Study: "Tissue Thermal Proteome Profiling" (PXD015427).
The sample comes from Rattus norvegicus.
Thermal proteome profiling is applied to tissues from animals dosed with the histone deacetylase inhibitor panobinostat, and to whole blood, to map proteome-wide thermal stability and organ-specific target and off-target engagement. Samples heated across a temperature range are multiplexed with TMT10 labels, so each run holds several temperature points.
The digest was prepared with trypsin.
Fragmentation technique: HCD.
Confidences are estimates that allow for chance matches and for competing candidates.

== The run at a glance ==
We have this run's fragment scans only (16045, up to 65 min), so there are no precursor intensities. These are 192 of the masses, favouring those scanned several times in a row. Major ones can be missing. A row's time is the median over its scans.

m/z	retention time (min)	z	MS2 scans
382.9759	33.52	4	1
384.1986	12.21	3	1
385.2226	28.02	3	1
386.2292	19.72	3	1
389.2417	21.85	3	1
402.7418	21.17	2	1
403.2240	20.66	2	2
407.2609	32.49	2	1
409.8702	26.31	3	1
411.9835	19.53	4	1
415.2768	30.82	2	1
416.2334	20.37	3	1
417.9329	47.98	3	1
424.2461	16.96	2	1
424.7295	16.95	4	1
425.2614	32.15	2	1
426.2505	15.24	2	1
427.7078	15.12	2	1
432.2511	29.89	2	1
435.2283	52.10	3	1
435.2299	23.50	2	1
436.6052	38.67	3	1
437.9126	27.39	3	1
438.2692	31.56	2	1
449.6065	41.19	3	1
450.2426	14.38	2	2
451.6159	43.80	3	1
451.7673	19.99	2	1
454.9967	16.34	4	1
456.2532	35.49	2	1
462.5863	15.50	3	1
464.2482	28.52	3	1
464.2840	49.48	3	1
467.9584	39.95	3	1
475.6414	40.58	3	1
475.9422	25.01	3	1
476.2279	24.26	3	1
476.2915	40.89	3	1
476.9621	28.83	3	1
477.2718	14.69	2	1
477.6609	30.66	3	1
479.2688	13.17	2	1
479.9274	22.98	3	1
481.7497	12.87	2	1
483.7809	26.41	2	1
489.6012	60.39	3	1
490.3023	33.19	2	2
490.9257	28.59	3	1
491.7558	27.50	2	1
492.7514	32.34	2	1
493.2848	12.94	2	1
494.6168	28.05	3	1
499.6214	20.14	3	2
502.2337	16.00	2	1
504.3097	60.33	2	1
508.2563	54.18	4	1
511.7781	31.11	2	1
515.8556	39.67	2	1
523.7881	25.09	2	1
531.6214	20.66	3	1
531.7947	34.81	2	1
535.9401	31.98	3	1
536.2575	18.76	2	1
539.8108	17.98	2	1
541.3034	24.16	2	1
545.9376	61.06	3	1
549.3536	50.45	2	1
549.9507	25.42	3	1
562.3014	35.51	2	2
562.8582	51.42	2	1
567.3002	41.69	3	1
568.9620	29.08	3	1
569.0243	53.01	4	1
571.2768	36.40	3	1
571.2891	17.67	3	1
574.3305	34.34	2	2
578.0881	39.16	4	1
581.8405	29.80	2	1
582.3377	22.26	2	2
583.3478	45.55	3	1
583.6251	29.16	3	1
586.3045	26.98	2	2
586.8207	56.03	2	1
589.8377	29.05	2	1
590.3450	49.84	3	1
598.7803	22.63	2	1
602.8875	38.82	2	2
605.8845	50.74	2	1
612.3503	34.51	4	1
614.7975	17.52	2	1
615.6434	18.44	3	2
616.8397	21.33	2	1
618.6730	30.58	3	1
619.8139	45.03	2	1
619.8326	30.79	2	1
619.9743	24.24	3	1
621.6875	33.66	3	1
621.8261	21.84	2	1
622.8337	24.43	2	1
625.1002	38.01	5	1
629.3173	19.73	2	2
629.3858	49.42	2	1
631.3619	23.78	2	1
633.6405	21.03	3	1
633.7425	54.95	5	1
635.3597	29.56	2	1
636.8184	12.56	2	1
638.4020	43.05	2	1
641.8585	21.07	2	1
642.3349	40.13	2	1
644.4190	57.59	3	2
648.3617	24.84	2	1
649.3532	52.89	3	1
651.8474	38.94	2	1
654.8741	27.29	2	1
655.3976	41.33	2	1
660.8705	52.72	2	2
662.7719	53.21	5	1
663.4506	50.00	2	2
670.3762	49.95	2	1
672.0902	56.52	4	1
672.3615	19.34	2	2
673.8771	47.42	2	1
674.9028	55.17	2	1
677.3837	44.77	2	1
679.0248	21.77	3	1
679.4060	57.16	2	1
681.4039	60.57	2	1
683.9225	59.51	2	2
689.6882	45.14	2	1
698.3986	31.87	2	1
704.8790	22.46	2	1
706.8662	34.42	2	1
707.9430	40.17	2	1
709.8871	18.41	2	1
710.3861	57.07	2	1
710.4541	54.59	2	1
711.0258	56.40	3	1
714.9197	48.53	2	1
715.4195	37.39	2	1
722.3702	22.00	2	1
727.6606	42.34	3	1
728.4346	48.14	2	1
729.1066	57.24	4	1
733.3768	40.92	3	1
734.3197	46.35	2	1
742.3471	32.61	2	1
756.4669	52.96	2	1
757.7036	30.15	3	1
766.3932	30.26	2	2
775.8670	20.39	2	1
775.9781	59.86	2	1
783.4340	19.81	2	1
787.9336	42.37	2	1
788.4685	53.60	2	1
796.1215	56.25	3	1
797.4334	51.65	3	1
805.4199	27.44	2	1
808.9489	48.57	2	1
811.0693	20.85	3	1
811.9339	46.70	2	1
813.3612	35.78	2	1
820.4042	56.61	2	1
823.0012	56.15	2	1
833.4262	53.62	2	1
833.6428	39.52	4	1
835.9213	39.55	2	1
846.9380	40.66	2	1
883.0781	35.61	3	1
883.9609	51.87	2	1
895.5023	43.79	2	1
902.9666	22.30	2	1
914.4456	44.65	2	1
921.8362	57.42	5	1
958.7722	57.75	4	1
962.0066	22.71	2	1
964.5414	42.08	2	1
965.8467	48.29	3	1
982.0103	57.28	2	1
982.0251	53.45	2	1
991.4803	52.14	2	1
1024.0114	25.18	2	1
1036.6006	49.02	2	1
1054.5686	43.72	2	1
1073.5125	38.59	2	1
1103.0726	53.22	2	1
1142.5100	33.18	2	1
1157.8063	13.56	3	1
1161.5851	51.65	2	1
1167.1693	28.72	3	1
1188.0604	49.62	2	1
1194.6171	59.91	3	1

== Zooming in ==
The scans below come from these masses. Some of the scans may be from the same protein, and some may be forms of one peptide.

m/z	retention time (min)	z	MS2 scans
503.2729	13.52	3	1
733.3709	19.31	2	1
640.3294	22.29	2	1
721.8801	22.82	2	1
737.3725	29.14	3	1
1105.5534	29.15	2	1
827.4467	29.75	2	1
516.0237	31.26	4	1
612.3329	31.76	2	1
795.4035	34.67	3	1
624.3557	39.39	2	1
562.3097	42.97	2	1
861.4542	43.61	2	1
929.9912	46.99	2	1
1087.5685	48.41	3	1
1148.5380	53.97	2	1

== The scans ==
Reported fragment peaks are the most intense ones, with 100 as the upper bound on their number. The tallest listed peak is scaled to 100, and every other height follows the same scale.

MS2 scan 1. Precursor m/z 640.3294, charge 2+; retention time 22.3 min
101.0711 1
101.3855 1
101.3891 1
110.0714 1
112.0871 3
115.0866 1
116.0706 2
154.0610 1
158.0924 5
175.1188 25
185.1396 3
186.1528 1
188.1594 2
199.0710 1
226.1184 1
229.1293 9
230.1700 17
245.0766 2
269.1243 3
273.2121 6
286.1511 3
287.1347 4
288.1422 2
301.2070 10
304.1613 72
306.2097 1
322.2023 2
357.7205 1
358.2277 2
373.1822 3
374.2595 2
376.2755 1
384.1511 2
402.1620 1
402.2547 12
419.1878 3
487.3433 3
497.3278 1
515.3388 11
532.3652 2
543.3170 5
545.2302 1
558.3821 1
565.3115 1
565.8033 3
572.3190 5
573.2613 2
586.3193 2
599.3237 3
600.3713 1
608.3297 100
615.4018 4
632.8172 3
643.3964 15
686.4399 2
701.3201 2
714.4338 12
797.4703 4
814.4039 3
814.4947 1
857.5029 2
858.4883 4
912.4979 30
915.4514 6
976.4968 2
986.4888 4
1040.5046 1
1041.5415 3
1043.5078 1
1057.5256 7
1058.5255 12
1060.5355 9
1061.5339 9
Proposed sequence: [+229.1629]-ATLQAM[+15.9949]DER (99%)
Labelled peaks: 101.0711 imm. Q | 112.0871 imm. R-NH3 | 158.0924 y1-NH3 | 175.1188 y1 | 230.1700 whole tag | 273.2121 a1 | 286.1511 y2-H2O | 287.1347 y2-NH3 | 301.2070 b1 | 304.1613 y2 | 374.2595 a2 | 402.1620 y3-NH3 | 402.2547 b2 | 419.1878 y3 | 487.3433 a3 | 497.3278 b3-H2O | 515.3388 b3 | 573.2613 y5-CH4SO | 608.3297 precursor-CH4SO++ | 615.4018 a4 | 643.3964 b4 | 686.4399 a5 | 701.3201 y6-CH4SO | 714.4338 b5 | 797.4703 b6-CH4SO | 814.4039 y7-CH4SO | 912.4979 b7-CH4SO | 915.4514 y8-CH4SO | 976.4968 b7 | 1041.5415 b8-CH4SO

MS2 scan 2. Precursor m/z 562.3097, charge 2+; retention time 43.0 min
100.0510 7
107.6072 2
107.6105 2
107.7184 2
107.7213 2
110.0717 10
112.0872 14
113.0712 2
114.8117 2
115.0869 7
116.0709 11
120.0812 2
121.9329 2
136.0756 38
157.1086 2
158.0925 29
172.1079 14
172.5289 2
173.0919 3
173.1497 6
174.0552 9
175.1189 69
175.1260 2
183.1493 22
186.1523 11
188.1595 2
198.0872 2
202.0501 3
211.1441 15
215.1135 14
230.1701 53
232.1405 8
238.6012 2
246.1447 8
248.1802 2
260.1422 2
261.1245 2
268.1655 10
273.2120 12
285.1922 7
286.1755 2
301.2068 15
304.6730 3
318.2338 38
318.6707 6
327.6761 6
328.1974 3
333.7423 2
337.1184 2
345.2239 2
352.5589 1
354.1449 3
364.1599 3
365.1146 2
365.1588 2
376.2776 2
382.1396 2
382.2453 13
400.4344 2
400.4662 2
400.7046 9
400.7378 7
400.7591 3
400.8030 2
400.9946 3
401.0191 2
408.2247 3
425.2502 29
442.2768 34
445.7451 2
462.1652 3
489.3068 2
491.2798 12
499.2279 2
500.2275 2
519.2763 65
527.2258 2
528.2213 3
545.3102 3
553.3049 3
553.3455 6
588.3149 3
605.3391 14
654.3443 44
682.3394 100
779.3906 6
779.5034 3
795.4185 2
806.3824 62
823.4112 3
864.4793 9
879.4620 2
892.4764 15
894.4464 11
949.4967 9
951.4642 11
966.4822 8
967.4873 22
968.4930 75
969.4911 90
Proposed sequence: [+229.1629]-AW[+31.9898]YPLGR (90%)
Labelled peaks: 112.0872 imm. R-NH3 | 136.0756 imm. Y | 157.1086 y1-H2O | 158.0925 y1-NH3 | 175.1189 y1 | 183.1493 int. PL-CO | 211.1441 int. PL | 215.1135 y2-NH3 | 230.1701 whole tag | 232.1405 y2 | 261.1245 int. YP | 268.1655 int. PLG | 273.2120 a1 | 301.2068 b1 | 328.1974 y3-NH3 | 345.2239 y3 | 354.1449 int. W[+31.9898]Y-CO | 382.1396 int. W[+31.9898]Y | 425.2502 y4-NH3 | 442.2768 y4 | 491.2798 a2 | 519.2763 b2 | 553.3049 precursor-H2O++ | 588.3149 y5-NH3 | 605.3391 y5 | 654.3443 a3 | 682.3394 b3 | 779.3906 b4 | 806.3824 y6-NH3 | 823.4112 y6 | 864.4793 a5 | 892.4764 b5 | 949.4967 b6

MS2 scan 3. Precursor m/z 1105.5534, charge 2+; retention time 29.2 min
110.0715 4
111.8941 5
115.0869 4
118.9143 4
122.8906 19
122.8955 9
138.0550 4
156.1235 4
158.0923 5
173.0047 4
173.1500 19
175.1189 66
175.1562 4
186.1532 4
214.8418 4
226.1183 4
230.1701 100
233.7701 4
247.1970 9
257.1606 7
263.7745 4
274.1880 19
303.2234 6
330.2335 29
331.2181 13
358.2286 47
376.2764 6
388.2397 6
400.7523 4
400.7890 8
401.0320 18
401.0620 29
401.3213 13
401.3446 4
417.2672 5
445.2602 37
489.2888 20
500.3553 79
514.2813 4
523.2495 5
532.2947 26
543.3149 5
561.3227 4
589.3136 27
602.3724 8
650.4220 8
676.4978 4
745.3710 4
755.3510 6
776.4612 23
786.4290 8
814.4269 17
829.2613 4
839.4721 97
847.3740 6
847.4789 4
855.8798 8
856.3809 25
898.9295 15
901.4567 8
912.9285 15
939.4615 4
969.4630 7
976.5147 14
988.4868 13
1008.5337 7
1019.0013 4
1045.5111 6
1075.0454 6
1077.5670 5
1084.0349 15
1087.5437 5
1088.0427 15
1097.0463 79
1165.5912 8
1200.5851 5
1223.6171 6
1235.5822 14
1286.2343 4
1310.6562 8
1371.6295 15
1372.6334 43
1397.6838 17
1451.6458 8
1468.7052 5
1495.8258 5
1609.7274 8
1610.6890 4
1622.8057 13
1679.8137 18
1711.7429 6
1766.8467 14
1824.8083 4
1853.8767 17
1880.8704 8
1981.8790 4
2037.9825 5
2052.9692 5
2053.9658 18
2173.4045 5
Proposed sequence: [+229.1629]-QSSGPGASSGPGGDHSDLIVR (99%)
Labelled peaks: 110.0715 imm. H | 158.0923 y1-NH3 | 175.1189 y1 | 226.1183 int. PGA | 230.1701 whole tag | 257.1606 y2-NH3 | 274.1880 y2 | 330.2335 a1 | 358.2286 b1 | 417.2672 a2 | 445.2602 b2 | 500.3553 y4 | 514.2813 b3-H2O | 532.2947 b3 | 561.3227 a4 | 589.3136 b4 | 786.4290 a7 | 814.4269 b7 | 839.4721 y7 | 847.3740 b17-NH3++ | 855.8798 b17++ | 901.4567 b8 | 988.4868 b9 | 1045.5111 b10 | 1097.0463 precursor-NH3++ | 1165.5912 y11 | 1371.6295 b14

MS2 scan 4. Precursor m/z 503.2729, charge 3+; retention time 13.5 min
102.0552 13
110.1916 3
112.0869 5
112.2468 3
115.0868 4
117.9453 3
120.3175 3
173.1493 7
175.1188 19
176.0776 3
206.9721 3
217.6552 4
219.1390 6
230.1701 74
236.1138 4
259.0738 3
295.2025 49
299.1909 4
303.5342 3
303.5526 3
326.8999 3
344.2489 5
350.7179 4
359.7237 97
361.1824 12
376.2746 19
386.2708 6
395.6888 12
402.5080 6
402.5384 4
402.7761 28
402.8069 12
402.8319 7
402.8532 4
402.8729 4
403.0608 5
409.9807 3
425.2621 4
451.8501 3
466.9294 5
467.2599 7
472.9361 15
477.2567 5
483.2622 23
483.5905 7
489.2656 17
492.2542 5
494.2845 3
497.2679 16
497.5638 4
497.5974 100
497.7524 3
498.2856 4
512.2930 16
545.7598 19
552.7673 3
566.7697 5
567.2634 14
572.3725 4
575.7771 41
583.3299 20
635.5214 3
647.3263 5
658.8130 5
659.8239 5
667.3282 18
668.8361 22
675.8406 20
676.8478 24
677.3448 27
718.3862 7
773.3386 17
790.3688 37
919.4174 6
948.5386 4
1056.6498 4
Proposed sequence: [+229.1629]-REC[+57.0215]DEGRK[+229.1629] (80%)
Labelled peaks: 102.0552 imm. E | 112.0869 imm. R-NH3 | 230.1701 whole tag | 295.2025 y3++ | 350.7179 y4-H2O++ | 359.7237 y4++ | 376.2746 y1 | 386.2708 b1 | 395.6888 b4++ | 497.2679 precursor-H2O+++ | 497.5974 precursor-NH3+++ | 498.2856 b2-NH3 | 552.7673 y7-H2O++ | 566.7697 b7++ | 572.3725 y3-NH3 | 773.3386 b4-NH3 | 790.3688 b4 | 919.4174 b5

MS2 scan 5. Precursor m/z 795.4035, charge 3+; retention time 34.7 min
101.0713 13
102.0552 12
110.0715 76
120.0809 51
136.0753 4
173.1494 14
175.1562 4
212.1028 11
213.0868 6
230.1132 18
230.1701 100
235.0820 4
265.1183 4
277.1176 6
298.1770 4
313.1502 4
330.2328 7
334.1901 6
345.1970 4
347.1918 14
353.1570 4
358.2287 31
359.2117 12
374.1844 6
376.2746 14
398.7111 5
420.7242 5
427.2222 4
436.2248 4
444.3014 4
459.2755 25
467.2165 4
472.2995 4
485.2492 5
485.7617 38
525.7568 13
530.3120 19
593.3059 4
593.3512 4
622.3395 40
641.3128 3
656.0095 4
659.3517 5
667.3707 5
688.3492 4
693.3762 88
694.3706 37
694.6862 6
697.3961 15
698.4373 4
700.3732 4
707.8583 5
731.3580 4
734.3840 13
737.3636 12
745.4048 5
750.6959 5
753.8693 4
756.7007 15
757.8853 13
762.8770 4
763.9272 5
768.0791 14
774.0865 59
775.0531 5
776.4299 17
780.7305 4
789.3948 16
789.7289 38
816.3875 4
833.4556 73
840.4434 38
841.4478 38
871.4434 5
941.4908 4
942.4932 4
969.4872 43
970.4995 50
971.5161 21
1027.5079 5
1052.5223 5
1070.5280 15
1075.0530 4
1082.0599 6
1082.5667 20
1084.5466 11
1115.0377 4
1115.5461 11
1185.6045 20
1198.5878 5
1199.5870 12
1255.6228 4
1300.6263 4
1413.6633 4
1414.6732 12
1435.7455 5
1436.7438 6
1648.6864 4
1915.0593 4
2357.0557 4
Proposed sequence: [+229.1629]-QTYAFETQ[+0.9840]TNHGK[+229.1629]DER (65%); or [+229.1629]-QTYAFETQTNHGK[+229.1629]DER isolated at M+1 (30%)
The extra dalton could be deamidation or an isotope peak.
Labelled peaks, taking the likeliest candidate: 101.0713 imm. Q | 102.0552 imm. E | 110.0715 imm. H | 120.0809 imm. F | 136.0753 imm. Y | 230.1701 whole tag | 265.1183 int. TY | 277.1176 int. FE | 330.2328 a1 | 353.1570 int. TNH | 358.2287 b1 | 459.2755 b2 | 485.7617 y6++ | 530.3120 int. GK[+229.1629]D | 593.3059 y8++ | 622.3395 b3 | 659.3517 int. GK[+229.1629]DE | 667.3707 int. HGK[+229.1629]D | 693.3762 b4 | 789.3948 precursor-H2O+++ | 789.7289 precursor-NH3+++ | 833.4556 y5 | 840.4434 b5 | 841.4478 b5 13C | 941.4908 a6 | 942.4932 a6 13C | 969.4872 b6 | 1052.5223 b7-H2O | 1070.5280 b7 | 1185.6045 y8 | 1199.5870 b8 | 1300.6263 b9 | 1414.6732 b10

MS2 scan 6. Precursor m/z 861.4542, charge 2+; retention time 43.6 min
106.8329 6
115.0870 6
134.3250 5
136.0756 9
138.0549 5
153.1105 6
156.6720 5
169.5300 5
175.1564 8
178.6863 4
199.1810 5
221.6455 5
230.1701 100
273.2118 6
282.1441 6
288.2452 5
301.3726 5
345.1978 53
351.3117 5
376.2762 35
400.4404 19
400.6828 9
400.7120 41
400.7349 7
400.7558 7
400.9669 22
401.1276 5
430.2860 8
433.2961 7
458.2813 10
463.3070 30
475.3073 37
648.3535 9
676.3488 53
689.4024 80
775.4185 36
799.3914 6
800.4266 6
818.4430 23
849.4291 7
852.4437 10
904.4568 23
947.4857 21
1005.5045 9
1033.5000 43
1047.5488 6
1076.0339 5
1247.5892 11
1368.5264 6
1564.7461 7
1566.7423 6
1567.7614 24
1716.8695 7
Proposed sequence: [+229.1629]-DIW[+31.9898]VEEPESK[+229.1629] (90%)
Labelled peaks: 230.1701 whole tag | 345.1978 b1 | 376.2762 y1 | 430.2860 a2 | 458.2813 b2 | 463.3070 y2 | 648.3535 a3 | 676.3488 b3 | 689.4024 y4 | 775.4185 b4 | 800.4266 y5-H2O | 818.4430 y5 | 852.4437 precursor-H2O++ | 904.4568 b5 | 947.4857 y6 | 1005.5045 a6 | 1033.5000 b6 | 1247.5892 y8-NH3

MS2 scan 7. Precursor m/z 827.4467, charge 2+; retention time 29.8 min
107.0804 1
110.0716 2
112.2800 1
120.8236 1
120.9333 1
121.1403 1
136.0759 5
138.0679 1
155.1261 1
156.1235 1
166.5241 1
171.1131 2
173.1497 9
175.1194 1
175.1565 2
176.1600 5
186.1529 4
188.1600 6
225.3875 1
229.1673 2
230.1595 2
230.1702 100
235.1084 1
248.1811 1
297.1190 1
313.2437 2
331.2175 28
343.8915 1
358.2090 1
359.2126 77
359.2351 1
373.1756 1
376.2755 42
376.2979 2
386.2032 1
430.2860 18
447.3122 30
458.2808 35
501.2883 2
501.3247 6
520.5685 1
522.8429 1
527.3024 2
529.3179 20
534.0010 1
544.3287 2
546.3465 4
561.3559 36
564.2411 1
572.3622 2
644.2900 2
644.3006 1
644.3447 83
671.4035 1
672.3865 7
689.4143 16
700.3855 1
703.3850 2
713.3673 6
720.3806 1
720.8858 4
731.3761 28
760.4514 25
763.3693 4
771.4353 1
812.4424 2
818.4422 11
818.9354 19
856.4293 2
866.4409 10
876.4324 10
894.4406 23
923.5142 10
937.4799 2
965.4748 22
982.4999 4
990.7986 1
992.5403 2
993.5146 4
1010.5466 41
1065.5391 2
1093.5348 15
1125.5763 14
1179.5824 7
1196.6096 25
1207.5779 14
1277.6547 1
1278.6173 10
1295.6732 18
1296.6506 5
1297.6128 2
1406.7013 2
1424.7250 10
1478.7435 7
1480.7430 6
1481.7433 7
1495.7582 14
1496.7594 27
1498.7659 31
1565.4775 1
Proposed sequence: [+229.1629]-EVADSYAQNAK[+229.1629] (99%)
Labelled peaks: 136.0759 imm. Y | 171.1131 int. VA | 230.1702 whole tag | 235.1084 int. YA | 331.2175 a1 | 359.2126 b1 | 376.2755 y1 | 430.2860 a2 | 447.3122 y2 | 458.2808 b2 | 501.3247 a3 | 529.3179 b3 | 544.3287 y3-NH3 | 561.3559 y3 | 644.3447 b4 | 671.4035 y4-H2O | 672.3865 y4-NH3 | 689.4143 y4 | 703.3850 a5 | 713.3673 b5-H2O | 731.3761 b5 | 760.4514 y5 | 818.4422 precursor-H2O++ | 818.9354 precursor-NH3++ | 866.4409 a6 | 876.4324 b6-H2O | 894.4406 b6 | 923.5142 y6 | 937.4799 a7 | 965.4748 b7 | 992.5403 y7-H2O | 993.5146 y7-NH3 | 1010.5466 y7 | 1065.5391 a8 | 1093.5348 b8 | 1125.5763 y8 | 1179.5824 y9-NH3 | 1196.6096 y9 | 1207.5779 b9 | 1278.6173 b10 | 1295.6732 y10

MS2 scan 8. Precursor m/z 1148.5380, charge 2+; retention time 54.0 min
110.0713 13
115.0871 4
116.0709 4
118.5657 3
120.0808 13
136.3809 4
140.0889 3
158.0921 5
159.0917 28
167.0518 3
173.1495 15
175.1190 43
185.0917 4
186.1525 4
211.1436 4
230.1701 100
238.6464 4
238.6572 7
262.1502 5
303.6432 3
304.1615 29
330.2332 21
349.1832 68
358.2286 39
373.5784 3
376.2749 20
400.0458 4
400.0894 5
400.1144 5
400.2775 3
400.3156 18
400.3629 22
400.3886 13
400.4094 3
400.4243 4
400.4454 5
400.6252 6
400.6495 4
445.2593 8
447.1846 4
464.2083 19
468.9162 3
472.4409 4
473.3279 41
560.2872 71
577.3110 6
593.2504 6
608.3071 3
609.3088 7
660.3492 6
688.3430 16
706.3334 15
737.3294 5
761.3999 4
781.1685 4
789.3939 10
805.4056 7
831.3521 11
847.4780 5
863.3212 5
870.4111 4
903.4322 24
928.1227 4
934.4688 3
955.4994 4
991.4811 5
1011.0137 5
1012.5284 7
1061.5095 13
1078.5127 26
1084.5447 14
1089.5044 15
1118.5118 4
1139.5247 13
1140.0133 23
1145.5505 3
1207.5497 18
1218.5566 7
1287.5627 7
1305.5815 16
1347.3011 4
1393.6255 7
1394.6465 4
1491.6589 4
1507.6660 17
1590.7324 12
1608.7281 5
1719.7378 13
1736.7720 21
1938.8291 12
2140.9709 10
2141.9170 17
Proposed sequence: [+229.1629]-QSDQTNWESWVLEDSSR (99%)
Labelled peaks: 158.0921 y1-NH3 | 159.0917 imm. W | 175.1190 y1 | 230.1701 whole tag | 262.1502 y2 | 330.2332 a1 | 349.1832 y3 | 358.2286 b1 | 445.2593 b2 | 447.1846 y4-NH3 | 464.2083 y4 | 560.2872 b3 | 593.2504 y5 | 660.3492 a4 | 688.3430 b4 | 706.3334 y6 | 761.3999 a5 | 789.3939 b5 | 805.4056 y7 | 903.4322 b6 | 991.4811 y8 | 1078.5127 y9 | 1089.5044 b7 | 1139.5247 precursor-H2O++ | 1140.0133 precursor-NH3++ | 1207.5497 y10 | 1218.5566 b8 | 1287.5627 b9-H2O | 1305.5815 b9 | 1393.6255 y11 | 1491.6589 b10 | 1507.6660 y12 | 1590.7324 b11 | 1608.7281 y13 | 1719.7378 y14-NH3 | 1736.7720 y14 | 1938.8291 y16

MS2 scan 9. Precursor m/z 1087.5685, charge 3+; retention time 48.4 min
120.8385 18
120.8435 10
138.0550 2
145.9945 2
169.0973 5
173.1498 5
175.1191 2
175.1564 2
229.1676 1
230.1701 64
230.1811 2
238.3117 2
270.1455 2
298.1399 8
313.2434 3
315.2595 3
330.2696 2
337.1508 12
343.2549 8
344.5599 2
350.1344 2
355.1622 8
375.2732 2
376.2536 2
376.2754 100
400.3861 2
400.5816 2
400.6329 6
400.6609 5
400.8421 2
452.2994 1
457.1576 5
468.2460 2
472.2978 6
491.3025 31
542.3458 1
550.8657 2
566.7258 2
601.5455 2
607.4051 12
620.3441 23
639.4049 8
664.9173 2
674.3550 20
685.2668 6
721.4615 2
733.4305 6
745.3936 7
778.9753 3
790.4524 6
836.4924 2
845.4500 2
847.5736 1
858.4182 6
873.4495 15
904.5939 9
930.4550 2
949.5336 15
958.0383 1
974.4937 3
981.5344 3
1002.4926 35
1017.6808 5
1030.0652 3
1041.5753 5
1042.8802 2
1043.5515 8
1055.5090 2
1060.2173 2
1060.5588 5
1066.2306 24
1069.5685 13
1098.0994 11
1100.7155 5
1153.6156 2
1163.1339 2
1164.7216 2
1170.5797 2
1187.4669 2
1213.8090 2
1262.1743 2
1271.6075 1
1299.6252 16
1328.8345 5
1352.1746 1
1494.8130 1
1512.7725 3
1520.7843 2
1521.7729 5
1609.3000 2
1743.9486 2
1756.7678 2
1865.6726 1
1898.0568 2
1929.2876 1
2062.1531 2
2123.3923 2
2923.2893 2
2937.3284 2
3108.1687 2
Proposed sequence: [+229.1629]-IESDAQEPAEPEDDLDIM[+15.9949]LGNK[+229.1629]K[+229.1629] (99%)
Labelled peaks: 230.1701 whole tag | 298.1399 int. EPA | 315.2595 a1 | 337.1508 int. QEP-H2O | 343.2549 b1 | 355.1622 int. QEP | 376.2754 y1 | 457.1576 int. PEDD | 472.2978 b2 | 607.4051 y7-CH4SO++ | 639.4049 y7++ | 674.3550 b4 | 685.2668 int. PEDDLD | 745.3936 b5 | 845.4500 a6 | 847.5736 y3 | 873.4495 b6 | 904.5939 y4 | 949.5336 y13-CH4SO++ | 974.4937 a7 | 981.5344 y13++ | 1002.4926 b7 | 1017.6808 y5 | 1066.2306 precursor-CH4SO+++ | 1100.7155 y6-CH4SO | 1164.7216 y6 | 1170.5797 b9 | 1213.8090 y7-CH4SO | 1299.6252 b10 | 1328.8345 y8-CH4SO | 1898.0568 y13-CH4SO

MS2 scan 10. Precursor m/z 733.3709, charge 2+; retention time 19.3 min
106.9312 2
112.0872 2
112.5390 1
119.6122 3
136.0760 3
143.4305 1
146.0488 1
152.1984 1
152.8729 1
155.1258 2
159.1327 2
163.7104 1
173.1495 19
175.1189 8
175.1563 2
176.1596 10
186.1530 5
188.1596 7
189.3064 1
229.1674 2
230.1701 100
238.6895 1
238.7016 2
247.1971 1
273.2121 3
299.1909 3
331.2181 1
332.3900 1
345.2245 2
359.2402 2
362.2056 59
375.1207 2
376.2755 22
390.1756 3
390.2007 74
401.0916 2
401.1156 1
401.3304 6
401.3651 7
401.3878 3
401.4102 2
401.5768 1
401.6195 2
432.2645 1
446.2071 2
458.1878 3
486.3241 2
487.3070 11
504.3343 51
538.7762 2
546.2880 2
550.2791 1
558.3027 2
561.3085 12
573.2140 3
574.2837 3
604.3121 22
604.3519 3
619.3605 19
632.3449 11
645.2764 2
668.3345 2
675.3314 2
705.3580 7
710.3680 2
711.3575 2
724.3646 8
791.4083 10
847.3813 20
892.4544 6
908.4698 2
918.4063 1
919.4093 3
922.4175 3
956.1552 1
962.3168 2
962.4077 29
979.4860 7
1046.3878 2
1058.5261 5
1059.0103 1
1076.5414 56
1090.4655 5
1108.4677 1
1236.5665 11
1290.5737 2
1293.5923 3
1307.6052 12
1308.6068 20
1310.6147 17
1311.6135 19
Proposed sequence: [+229.1629]-C[+57.0215]PSTGDDQK[+229.1629] (99%)
Labelled peaks: 230.1701 whole tag | 362.2056 a1 | 376.2755 y1 | 390.2007 b1 | 458.1878 int. PSTGD | 486.3241 y2-H2O | 487.3070 y2-NH3 | 504.3343 y2 | 538.7762 y8++ | 546.2880 a3 | 573.2140 int. PSTGDD | 574.2837 b3 | 619.3605 y3 | 675.3314 b4 | 724.3646 precursor-H2O++ | 791.4083 y5 | 847.3813 b6 | 892.4544 y6 | 962.4077 b7 | 979.4860 y7 | 1058.5261 y8-H2O | 1076.5414 y8 | 1090.4655 b8

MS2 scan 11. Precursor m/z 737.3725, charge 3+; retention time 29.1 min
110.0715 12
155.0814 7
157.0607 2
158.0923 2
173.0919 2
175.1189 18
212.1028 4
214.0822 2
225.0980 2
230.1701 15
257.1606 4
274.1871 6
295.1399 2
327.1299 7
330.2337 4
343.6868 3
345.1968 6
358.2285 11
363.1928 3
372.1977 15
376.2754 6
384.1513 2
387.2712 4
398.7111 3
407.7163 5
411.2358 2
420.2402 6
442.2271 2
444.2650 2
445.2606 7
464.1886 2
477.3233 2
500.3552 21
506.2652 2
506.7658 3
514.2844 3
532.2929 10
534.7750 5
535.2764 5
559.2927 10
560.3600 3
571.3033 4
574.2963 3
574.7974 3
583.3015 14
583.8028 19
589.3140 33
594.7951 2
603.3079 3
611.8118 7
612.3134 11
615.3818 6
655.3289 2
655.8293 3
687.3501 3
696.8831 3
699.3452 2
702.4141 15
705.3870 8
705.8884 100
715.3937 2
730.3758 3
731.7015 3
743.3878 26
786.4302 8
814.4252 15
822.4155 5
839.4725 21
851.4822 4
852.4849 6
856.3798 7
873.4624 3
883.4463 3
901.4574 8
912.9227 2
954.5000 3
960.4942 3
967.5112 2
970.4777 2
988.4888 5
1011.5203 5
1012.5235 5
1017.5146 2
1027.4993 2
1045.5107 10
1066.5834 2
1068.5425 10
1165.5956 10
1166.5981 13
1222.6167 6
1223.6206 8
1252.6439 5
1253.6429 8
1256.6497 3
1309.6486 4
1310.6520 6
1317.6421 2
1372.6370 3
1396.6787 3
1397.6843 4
Same neutral mass as scan 3, in a different charge state and at about the same time. Shared peaks include scan 3's b8, b9, b10, y1, y2, y4, y7 and y11.
Proposed sequence: [+229.1629]-QSSGPGASSGPGGDHSDLIVR (99%)
Labelled peaks: 110.0715 imm. H | 155.0814 int. GP | 158.0923 y1-NH3 | 175.1189 y1 | 212.1028 int. GPG | 225.0980 int. HS | 230.1701 whole tag | 257.1606 y2-NH3 | 274.1871 y2 | 327.1299 int. PGGD | 330.2337 a1 | 358.2285 b1 | 387.2712 y3 | 411.2358 y7-H2O++ | 420.2402 y7++ | 445.2606 b2 | 464.1886 int. PGGDH | 500.3552 y4 | 506.2652 y9++ | 506.7658 y9++ 13C | 514.2844 b3-H2O | 532.2929 b3 | 534.7750 y10++ | 535.2764 y10++ 13C | 571.3033 b4-H2O | 574.2963 y11-H2O++ | 574.7974 y11-H2O++ 13C | 583.3015 y11++ | 583.8028 y11++ 13C | 589.3140 b4 | 611.8118 y12++ | 612.3134 y12++ 13C | 615.3818 y5 | 655.3289 y13++ | 655.8293 y13++ 13C | 702.4141 y6 | 715.3937 a6 | 731.7015 precursor-NH3+++ | 743.3878 b6 | 786.4302 a7 | 814.4252 b7 | 839.4725 y7 | 873.4624 a8 | 883.4463 b8-H2O | 901.4574 b8 | 954.5000 y8 | 960.4942 a9 | 970.4777 b9-H2O | 988.4888 b9 | 1011.5203 y9 | 1012.5235 y9 13C | 1017.5146 a10 | 1027.4993 b10-H2O | 1045.5107 b10 | 1068.5425 y10 | 1165.5956 y11 | 1166.5981 y11 13C | 1222.6167 y12 | 1223.6206 y12 13C | 1309.6486 y13 | 1396.6787 y14 | 1397.6843 y14 13C

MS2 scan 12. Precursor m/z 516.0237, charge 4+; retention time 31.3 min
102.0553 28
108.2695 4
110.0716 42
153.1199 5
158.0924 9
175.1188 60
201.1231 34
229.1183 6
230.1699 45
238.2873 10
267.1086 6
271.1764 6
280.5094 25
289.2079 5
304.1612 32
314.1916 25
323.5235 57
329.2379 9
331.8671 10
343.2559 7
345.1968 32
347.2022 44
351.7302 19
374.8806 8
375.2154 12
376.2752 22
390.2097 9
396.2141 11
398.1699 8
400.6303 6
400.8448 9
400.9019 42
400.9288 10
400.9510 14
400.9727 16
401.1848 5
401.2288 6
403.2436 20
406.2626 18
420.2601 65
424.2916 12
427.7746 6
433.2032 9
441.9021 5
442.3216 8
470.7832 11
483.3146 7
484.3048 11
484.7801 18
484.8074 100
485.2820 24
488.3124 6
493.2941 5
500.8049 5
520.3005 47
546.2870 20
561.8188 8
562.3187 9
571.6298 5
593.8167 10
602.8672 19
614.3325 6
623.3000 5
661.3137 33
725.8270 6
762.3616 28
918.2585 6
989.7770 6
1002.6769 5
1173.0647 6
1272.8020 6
Proposed sequence: unknown

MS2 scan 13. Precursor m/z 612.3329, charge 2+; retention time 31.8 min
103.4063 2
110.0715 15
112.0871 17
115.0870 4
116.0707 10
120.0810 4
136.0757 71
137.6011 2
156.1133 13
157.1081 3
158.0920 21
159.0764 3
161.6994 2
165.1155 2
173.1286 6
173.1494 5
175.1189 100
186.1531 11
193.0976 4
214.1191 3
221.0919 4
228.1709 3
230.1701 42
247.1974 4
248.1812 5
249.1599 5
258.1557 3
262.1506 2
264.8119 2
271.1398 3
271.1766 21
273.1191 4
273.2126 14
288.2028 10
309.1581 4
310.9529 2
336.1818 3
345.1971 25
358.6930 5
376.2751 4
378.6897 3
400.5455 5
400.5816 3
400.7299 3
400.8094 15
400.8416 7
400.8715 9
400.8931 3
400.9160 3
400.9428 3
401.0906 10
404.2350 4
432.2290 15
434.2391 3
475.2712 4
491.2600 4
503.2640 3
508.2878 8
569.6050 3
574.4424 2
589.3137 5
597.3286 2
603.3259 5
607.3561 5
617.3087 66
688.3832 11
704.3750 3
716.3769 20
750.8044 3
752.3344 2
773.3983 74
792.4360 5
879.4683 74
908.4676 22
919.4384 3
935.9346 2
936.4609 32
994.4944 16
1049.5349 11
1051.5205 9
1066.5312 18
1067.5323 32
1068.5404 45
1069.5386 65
Proposed sequence: [+229.1629]-DSANVGYLR (99%)
Labelled peaks: 112.0871 imm. R-NH3 | 136.0757 imm. Y | 157.1081 y1-H2O | 158.0920 y1-NH3 | 159.0764 int. SA | 175.1189 y1 | 193.0976 int. GY-CO | 214.1191 int. NV | 221.0919 int. GY | 230.1701 whole tag | 271.1398 int. NVG | 271.1766 y2-NH3 | 273.1191 int. SAN | 288.2028 y2 | 345.1971 b1 | 404.2350 a2 | 432.2290 b2 | 434.2391 y3-NH3 | 475.2712 a3 | 491.2600 y4-NH3 | 503.2640 b3 | 508.2878 y4 | 589.3137 a4 | 603.3259 precursor-H2O++ | 607.3561 y5 | 617.3087 b4 | 688.3832 a5 | 704.3750 y6-NH3 | 716.3769 b5 | 773.3983 b6 | 792.4360 y7 | 879.4683 y8 | 908.4676 a7 | 919.4384 b7-NH3 | 936.4609 b7

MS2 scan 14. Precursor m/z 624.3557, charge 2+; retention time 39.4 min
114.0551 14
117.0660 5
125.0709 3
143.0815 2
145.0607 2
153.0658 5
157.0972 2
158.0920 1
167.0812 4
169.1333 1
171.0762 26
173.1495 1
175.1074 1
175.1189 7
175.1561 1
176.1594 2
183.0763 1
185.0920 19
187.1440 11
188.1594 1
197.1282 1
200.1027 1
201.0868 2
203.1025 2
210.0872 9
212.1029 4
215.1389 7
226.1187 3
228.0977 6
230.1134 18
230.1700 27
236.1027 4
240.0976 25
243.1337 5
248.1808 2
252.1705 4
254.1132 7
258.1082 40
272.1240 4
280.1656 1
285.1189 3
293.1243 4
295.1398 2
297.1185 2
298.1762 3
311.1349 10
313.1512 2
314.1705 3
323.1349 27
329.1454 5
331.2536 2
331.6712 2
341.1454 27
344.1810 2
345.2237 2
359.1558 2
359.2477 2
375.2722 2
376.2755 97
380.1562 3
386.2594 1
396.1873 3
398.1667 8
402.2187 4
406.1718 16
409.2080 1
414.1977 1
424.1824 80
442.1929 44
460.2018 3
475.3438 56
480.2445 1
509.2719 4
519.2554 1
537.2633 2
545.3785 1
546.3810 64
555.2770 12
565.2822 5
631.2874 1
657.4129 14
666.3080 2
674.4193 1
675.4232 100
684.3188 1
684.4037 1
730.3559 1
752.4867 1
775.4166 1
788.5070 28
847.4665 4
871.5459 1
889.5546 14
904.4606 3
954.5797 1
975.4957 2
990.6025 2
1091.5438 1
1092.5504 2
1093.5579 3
Proposed sequence: [+42.0106]-AGSTTIEAVK[+229.1629] (99%)
Labelled peaks: 114.0551 b1 | 117.0660 int. GS-CO | 143.0815 a2 | 145.0607 int. GS | 153.0658 b2-H2O | 171.0762 b2 | 175.1074 int. TT-CO | 183.0763 int. EA-H2O | 185.0920 int. TT-H2O | 187.1440 int. TI-CO | 197.1282 int. TI-H2O | 201.0868 int. EA | 203.1025 int. TT | 215.1389 int. TI | 230.1134 a3 | 230.1700 whole tag | 240.0976 b3-H2O | 243.1337 int. IE | 258.1082 b3 | 314.1705 int. IEA | 341.1454 b4-H2O | 344.1810 int. TIE | 359.1558 b4 | 359.2477 y1-NH3 | 376.2755 y1 | 442.1929 b5-H2O | 460.2018 b5 | 475.3438 y2 | 546.3810 y3 | 555.2770 b6-H2O | 657.4129 y4-H2O | 675.4232 y4 | 684.3188 b7-H2O | 788.5070 y5 | 871.5459 y6-H2O | 889.5546 y6 | 990.6025 y7

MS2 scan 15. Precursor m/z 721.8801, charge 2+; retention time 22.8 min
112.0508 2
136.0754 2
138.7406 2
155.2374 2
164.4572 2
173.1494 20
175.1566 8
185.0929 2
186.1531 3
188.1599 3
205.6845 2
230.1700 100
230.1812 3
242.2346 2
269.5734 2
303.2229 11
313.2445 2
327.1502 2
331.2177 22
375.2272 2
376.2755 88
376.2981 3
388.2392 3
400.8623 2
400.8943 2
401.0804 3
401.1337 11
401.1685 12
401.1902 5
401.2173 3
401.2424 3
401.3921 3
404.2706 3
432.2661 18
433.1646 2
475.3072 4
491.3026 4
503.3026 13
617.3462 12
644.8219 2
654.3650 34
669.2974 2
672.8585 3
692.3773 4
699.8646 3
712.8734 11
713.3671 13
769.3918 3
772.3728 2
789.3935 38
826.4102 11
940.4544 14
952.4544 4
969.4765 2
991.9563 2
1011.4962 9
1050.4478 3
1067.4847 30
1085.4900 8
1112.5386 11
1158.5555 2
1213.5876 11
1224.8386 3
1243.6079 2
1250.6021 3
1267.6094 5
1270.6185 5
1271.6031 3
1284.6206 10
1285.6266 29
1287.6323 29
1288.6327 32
Proposed sequence: [+229.1629]-TTANGDYDK[+229.1629] (99%)
Labelled peaks: 136.0754 imm. Y | 230.1700 whole tag | 303.2229 a1 | 331.2177 b1 | 376.2755 y1 | 404.2706 a2 | 432.2661 b2 | 475.3072 a3 | 491.3026 y2 | 503.3026 b3 | 617.3462 b4 | 654.3650 y3 | 712.8734 precursor-H2O++ | 713.3671 precursor-NH3++ | 769.3918 y4 | 772.3728 b6-NH3 | 789.3935 b6 | 826.4102 y5 | 940.4544 y6 | 952.4544 b7 | 1011.4962 y7 | 1050.4478 b8-NH3 | 1067.4847 b8 | 1112.5386 y8

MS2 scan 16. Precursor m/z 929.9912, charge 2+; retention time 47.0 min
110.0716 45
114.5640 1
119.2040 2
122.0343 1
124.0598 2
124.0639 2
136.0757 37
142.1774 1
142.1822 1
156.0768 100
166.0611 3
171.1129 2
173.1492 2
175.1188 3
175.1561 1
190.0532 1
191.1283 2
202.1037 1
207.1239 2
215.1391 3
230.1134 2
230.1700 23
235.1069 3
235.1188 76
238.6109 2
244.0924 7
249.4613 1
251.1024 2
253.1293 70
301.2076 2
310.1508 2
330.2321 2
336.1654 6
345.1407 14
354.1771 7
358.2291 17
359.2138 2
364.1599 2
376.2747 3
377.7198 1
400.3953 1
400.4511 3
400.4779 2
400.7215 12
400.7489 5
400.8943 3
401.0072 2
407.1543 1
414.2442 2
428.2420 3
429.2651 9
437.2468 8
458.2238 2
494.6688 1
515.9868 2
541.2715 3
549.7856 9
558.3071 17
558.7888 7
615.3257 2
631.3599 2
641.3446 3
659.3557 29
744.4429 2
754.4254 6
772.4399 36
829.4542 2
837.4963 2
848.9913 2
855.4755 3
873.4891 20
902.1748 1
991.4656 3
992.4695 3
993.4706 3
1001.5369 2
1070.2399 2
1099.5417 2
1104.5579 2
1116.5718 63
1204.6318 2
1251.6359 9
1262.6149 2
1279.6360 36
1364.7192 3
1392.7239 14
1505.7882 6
Proposed sequence: [+229.1629]-QAETLTQDYIITPH (99%)
Labelled peaks: 110.0716 imm. H | 136.0757 imm. Y | 156.0768 y1 | 215.1391 int. TL | 230.1134 int. TQ | 230.1700 whole tag | 235.1188 y2-H2O | 244.0924 int. QD | 253.1293 y2 | 330.2321 a1 | 336.1654 y3-H2O | 345.1407 int. TQD | 354.1771 y3 | 358.2291 b1 | 407.1543 int. QDY | 429.2651 b2 | 458.2238 int. LTQD | 558.3071 b3 | 631.3599 a4 | 641.3446 b4-H2O | 659.3557 b4 | 744.4429 a5 | 754.4254 b5-H2O | 772.4399 b5 | 855.4755 b6-H2O | 873.4891 b6 | 1001.5369 b7 | 1099.5417 b8-NH3 | 1116.5718 b8 | 1251.6359 a9 | 1262.6149 b9-NH3 | 1279.6360 b9 | 1364.7192 a10 | 1392.7239 b10

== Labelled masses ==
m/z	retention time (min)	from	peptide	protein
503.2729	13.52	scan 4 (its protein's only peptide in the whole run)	[+229.1629]-REC[+57.0215]DEGRK[+229.1629] (uncertain)	Cul1, if the peptide is right (rests on one peptide)
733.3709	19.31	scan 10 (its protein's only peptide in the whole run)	[+229.1629]-C[+57.0215]PSTGDDQK[+229.1629]	Nhsl2 (rests on one peptide)
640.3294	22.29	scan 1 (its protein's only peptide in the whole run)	[+229.1629]-ATLQAM[+15.9949]DER	Kyat1 (rests on one peptide)
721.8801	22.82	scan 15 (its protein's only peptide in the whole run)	[+229.1629]-TTANGDYDK[+229.1629]	Cldn5 (rests on one peptide)
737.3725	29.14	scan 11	[+229.1629]-QSSGPGASSGPGGDHSDLIVR	a variant or close relative of Pycr3
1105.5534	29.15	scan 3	[+229.1629]-QSSGPGASSGPGGDHSDLIVR	a variant or close relative of Pycr3
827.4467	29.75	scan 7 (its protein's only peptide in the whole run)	[+229.1629]-EVADSYAQNAK[+229.1629]	Steep1 (rests on one peptide)
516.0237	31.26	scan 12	unassigned	-
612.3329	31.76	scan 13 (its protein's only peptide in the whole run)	[+229.1629]-DSANVGYLR	Vps13c (rests on one peptide)
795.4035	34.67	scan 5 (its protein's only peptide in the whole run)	[+229.1629]-QTYAFETQ[+0.9840]TNHGK[+229.1629]DER (uncertain)	Arhgap30 (rests on one peptide)
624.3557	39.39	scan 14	[+42.0106]-AGSTTIEAVK[+229.1629]	Tpm3
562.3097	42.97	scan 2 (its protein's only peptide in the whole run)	[+229.1629]-AW[+31.9898]YPLGR	Stt3a (rests on one peptide)
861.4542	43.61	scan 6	[+229.1629]-DIW[+31.9898]VEEPESK[+229.1629]	Maoa
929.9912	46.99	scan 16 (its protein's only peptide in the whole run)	[+229.1629]-QAETLTQDYIITPH	Wdr70 (rests on one peptide)
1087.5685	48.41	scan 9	[+229.1629]-IESDAQEPAEPEDDLDIM[+15.9949]LGNK[+229.1629]K[+229.1629]	Eif2s2
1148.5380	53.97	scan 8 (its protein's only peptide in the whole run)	[+229.1629]-QSDQTNWESWVLEDSSR	Nup214 (rests on one peptide)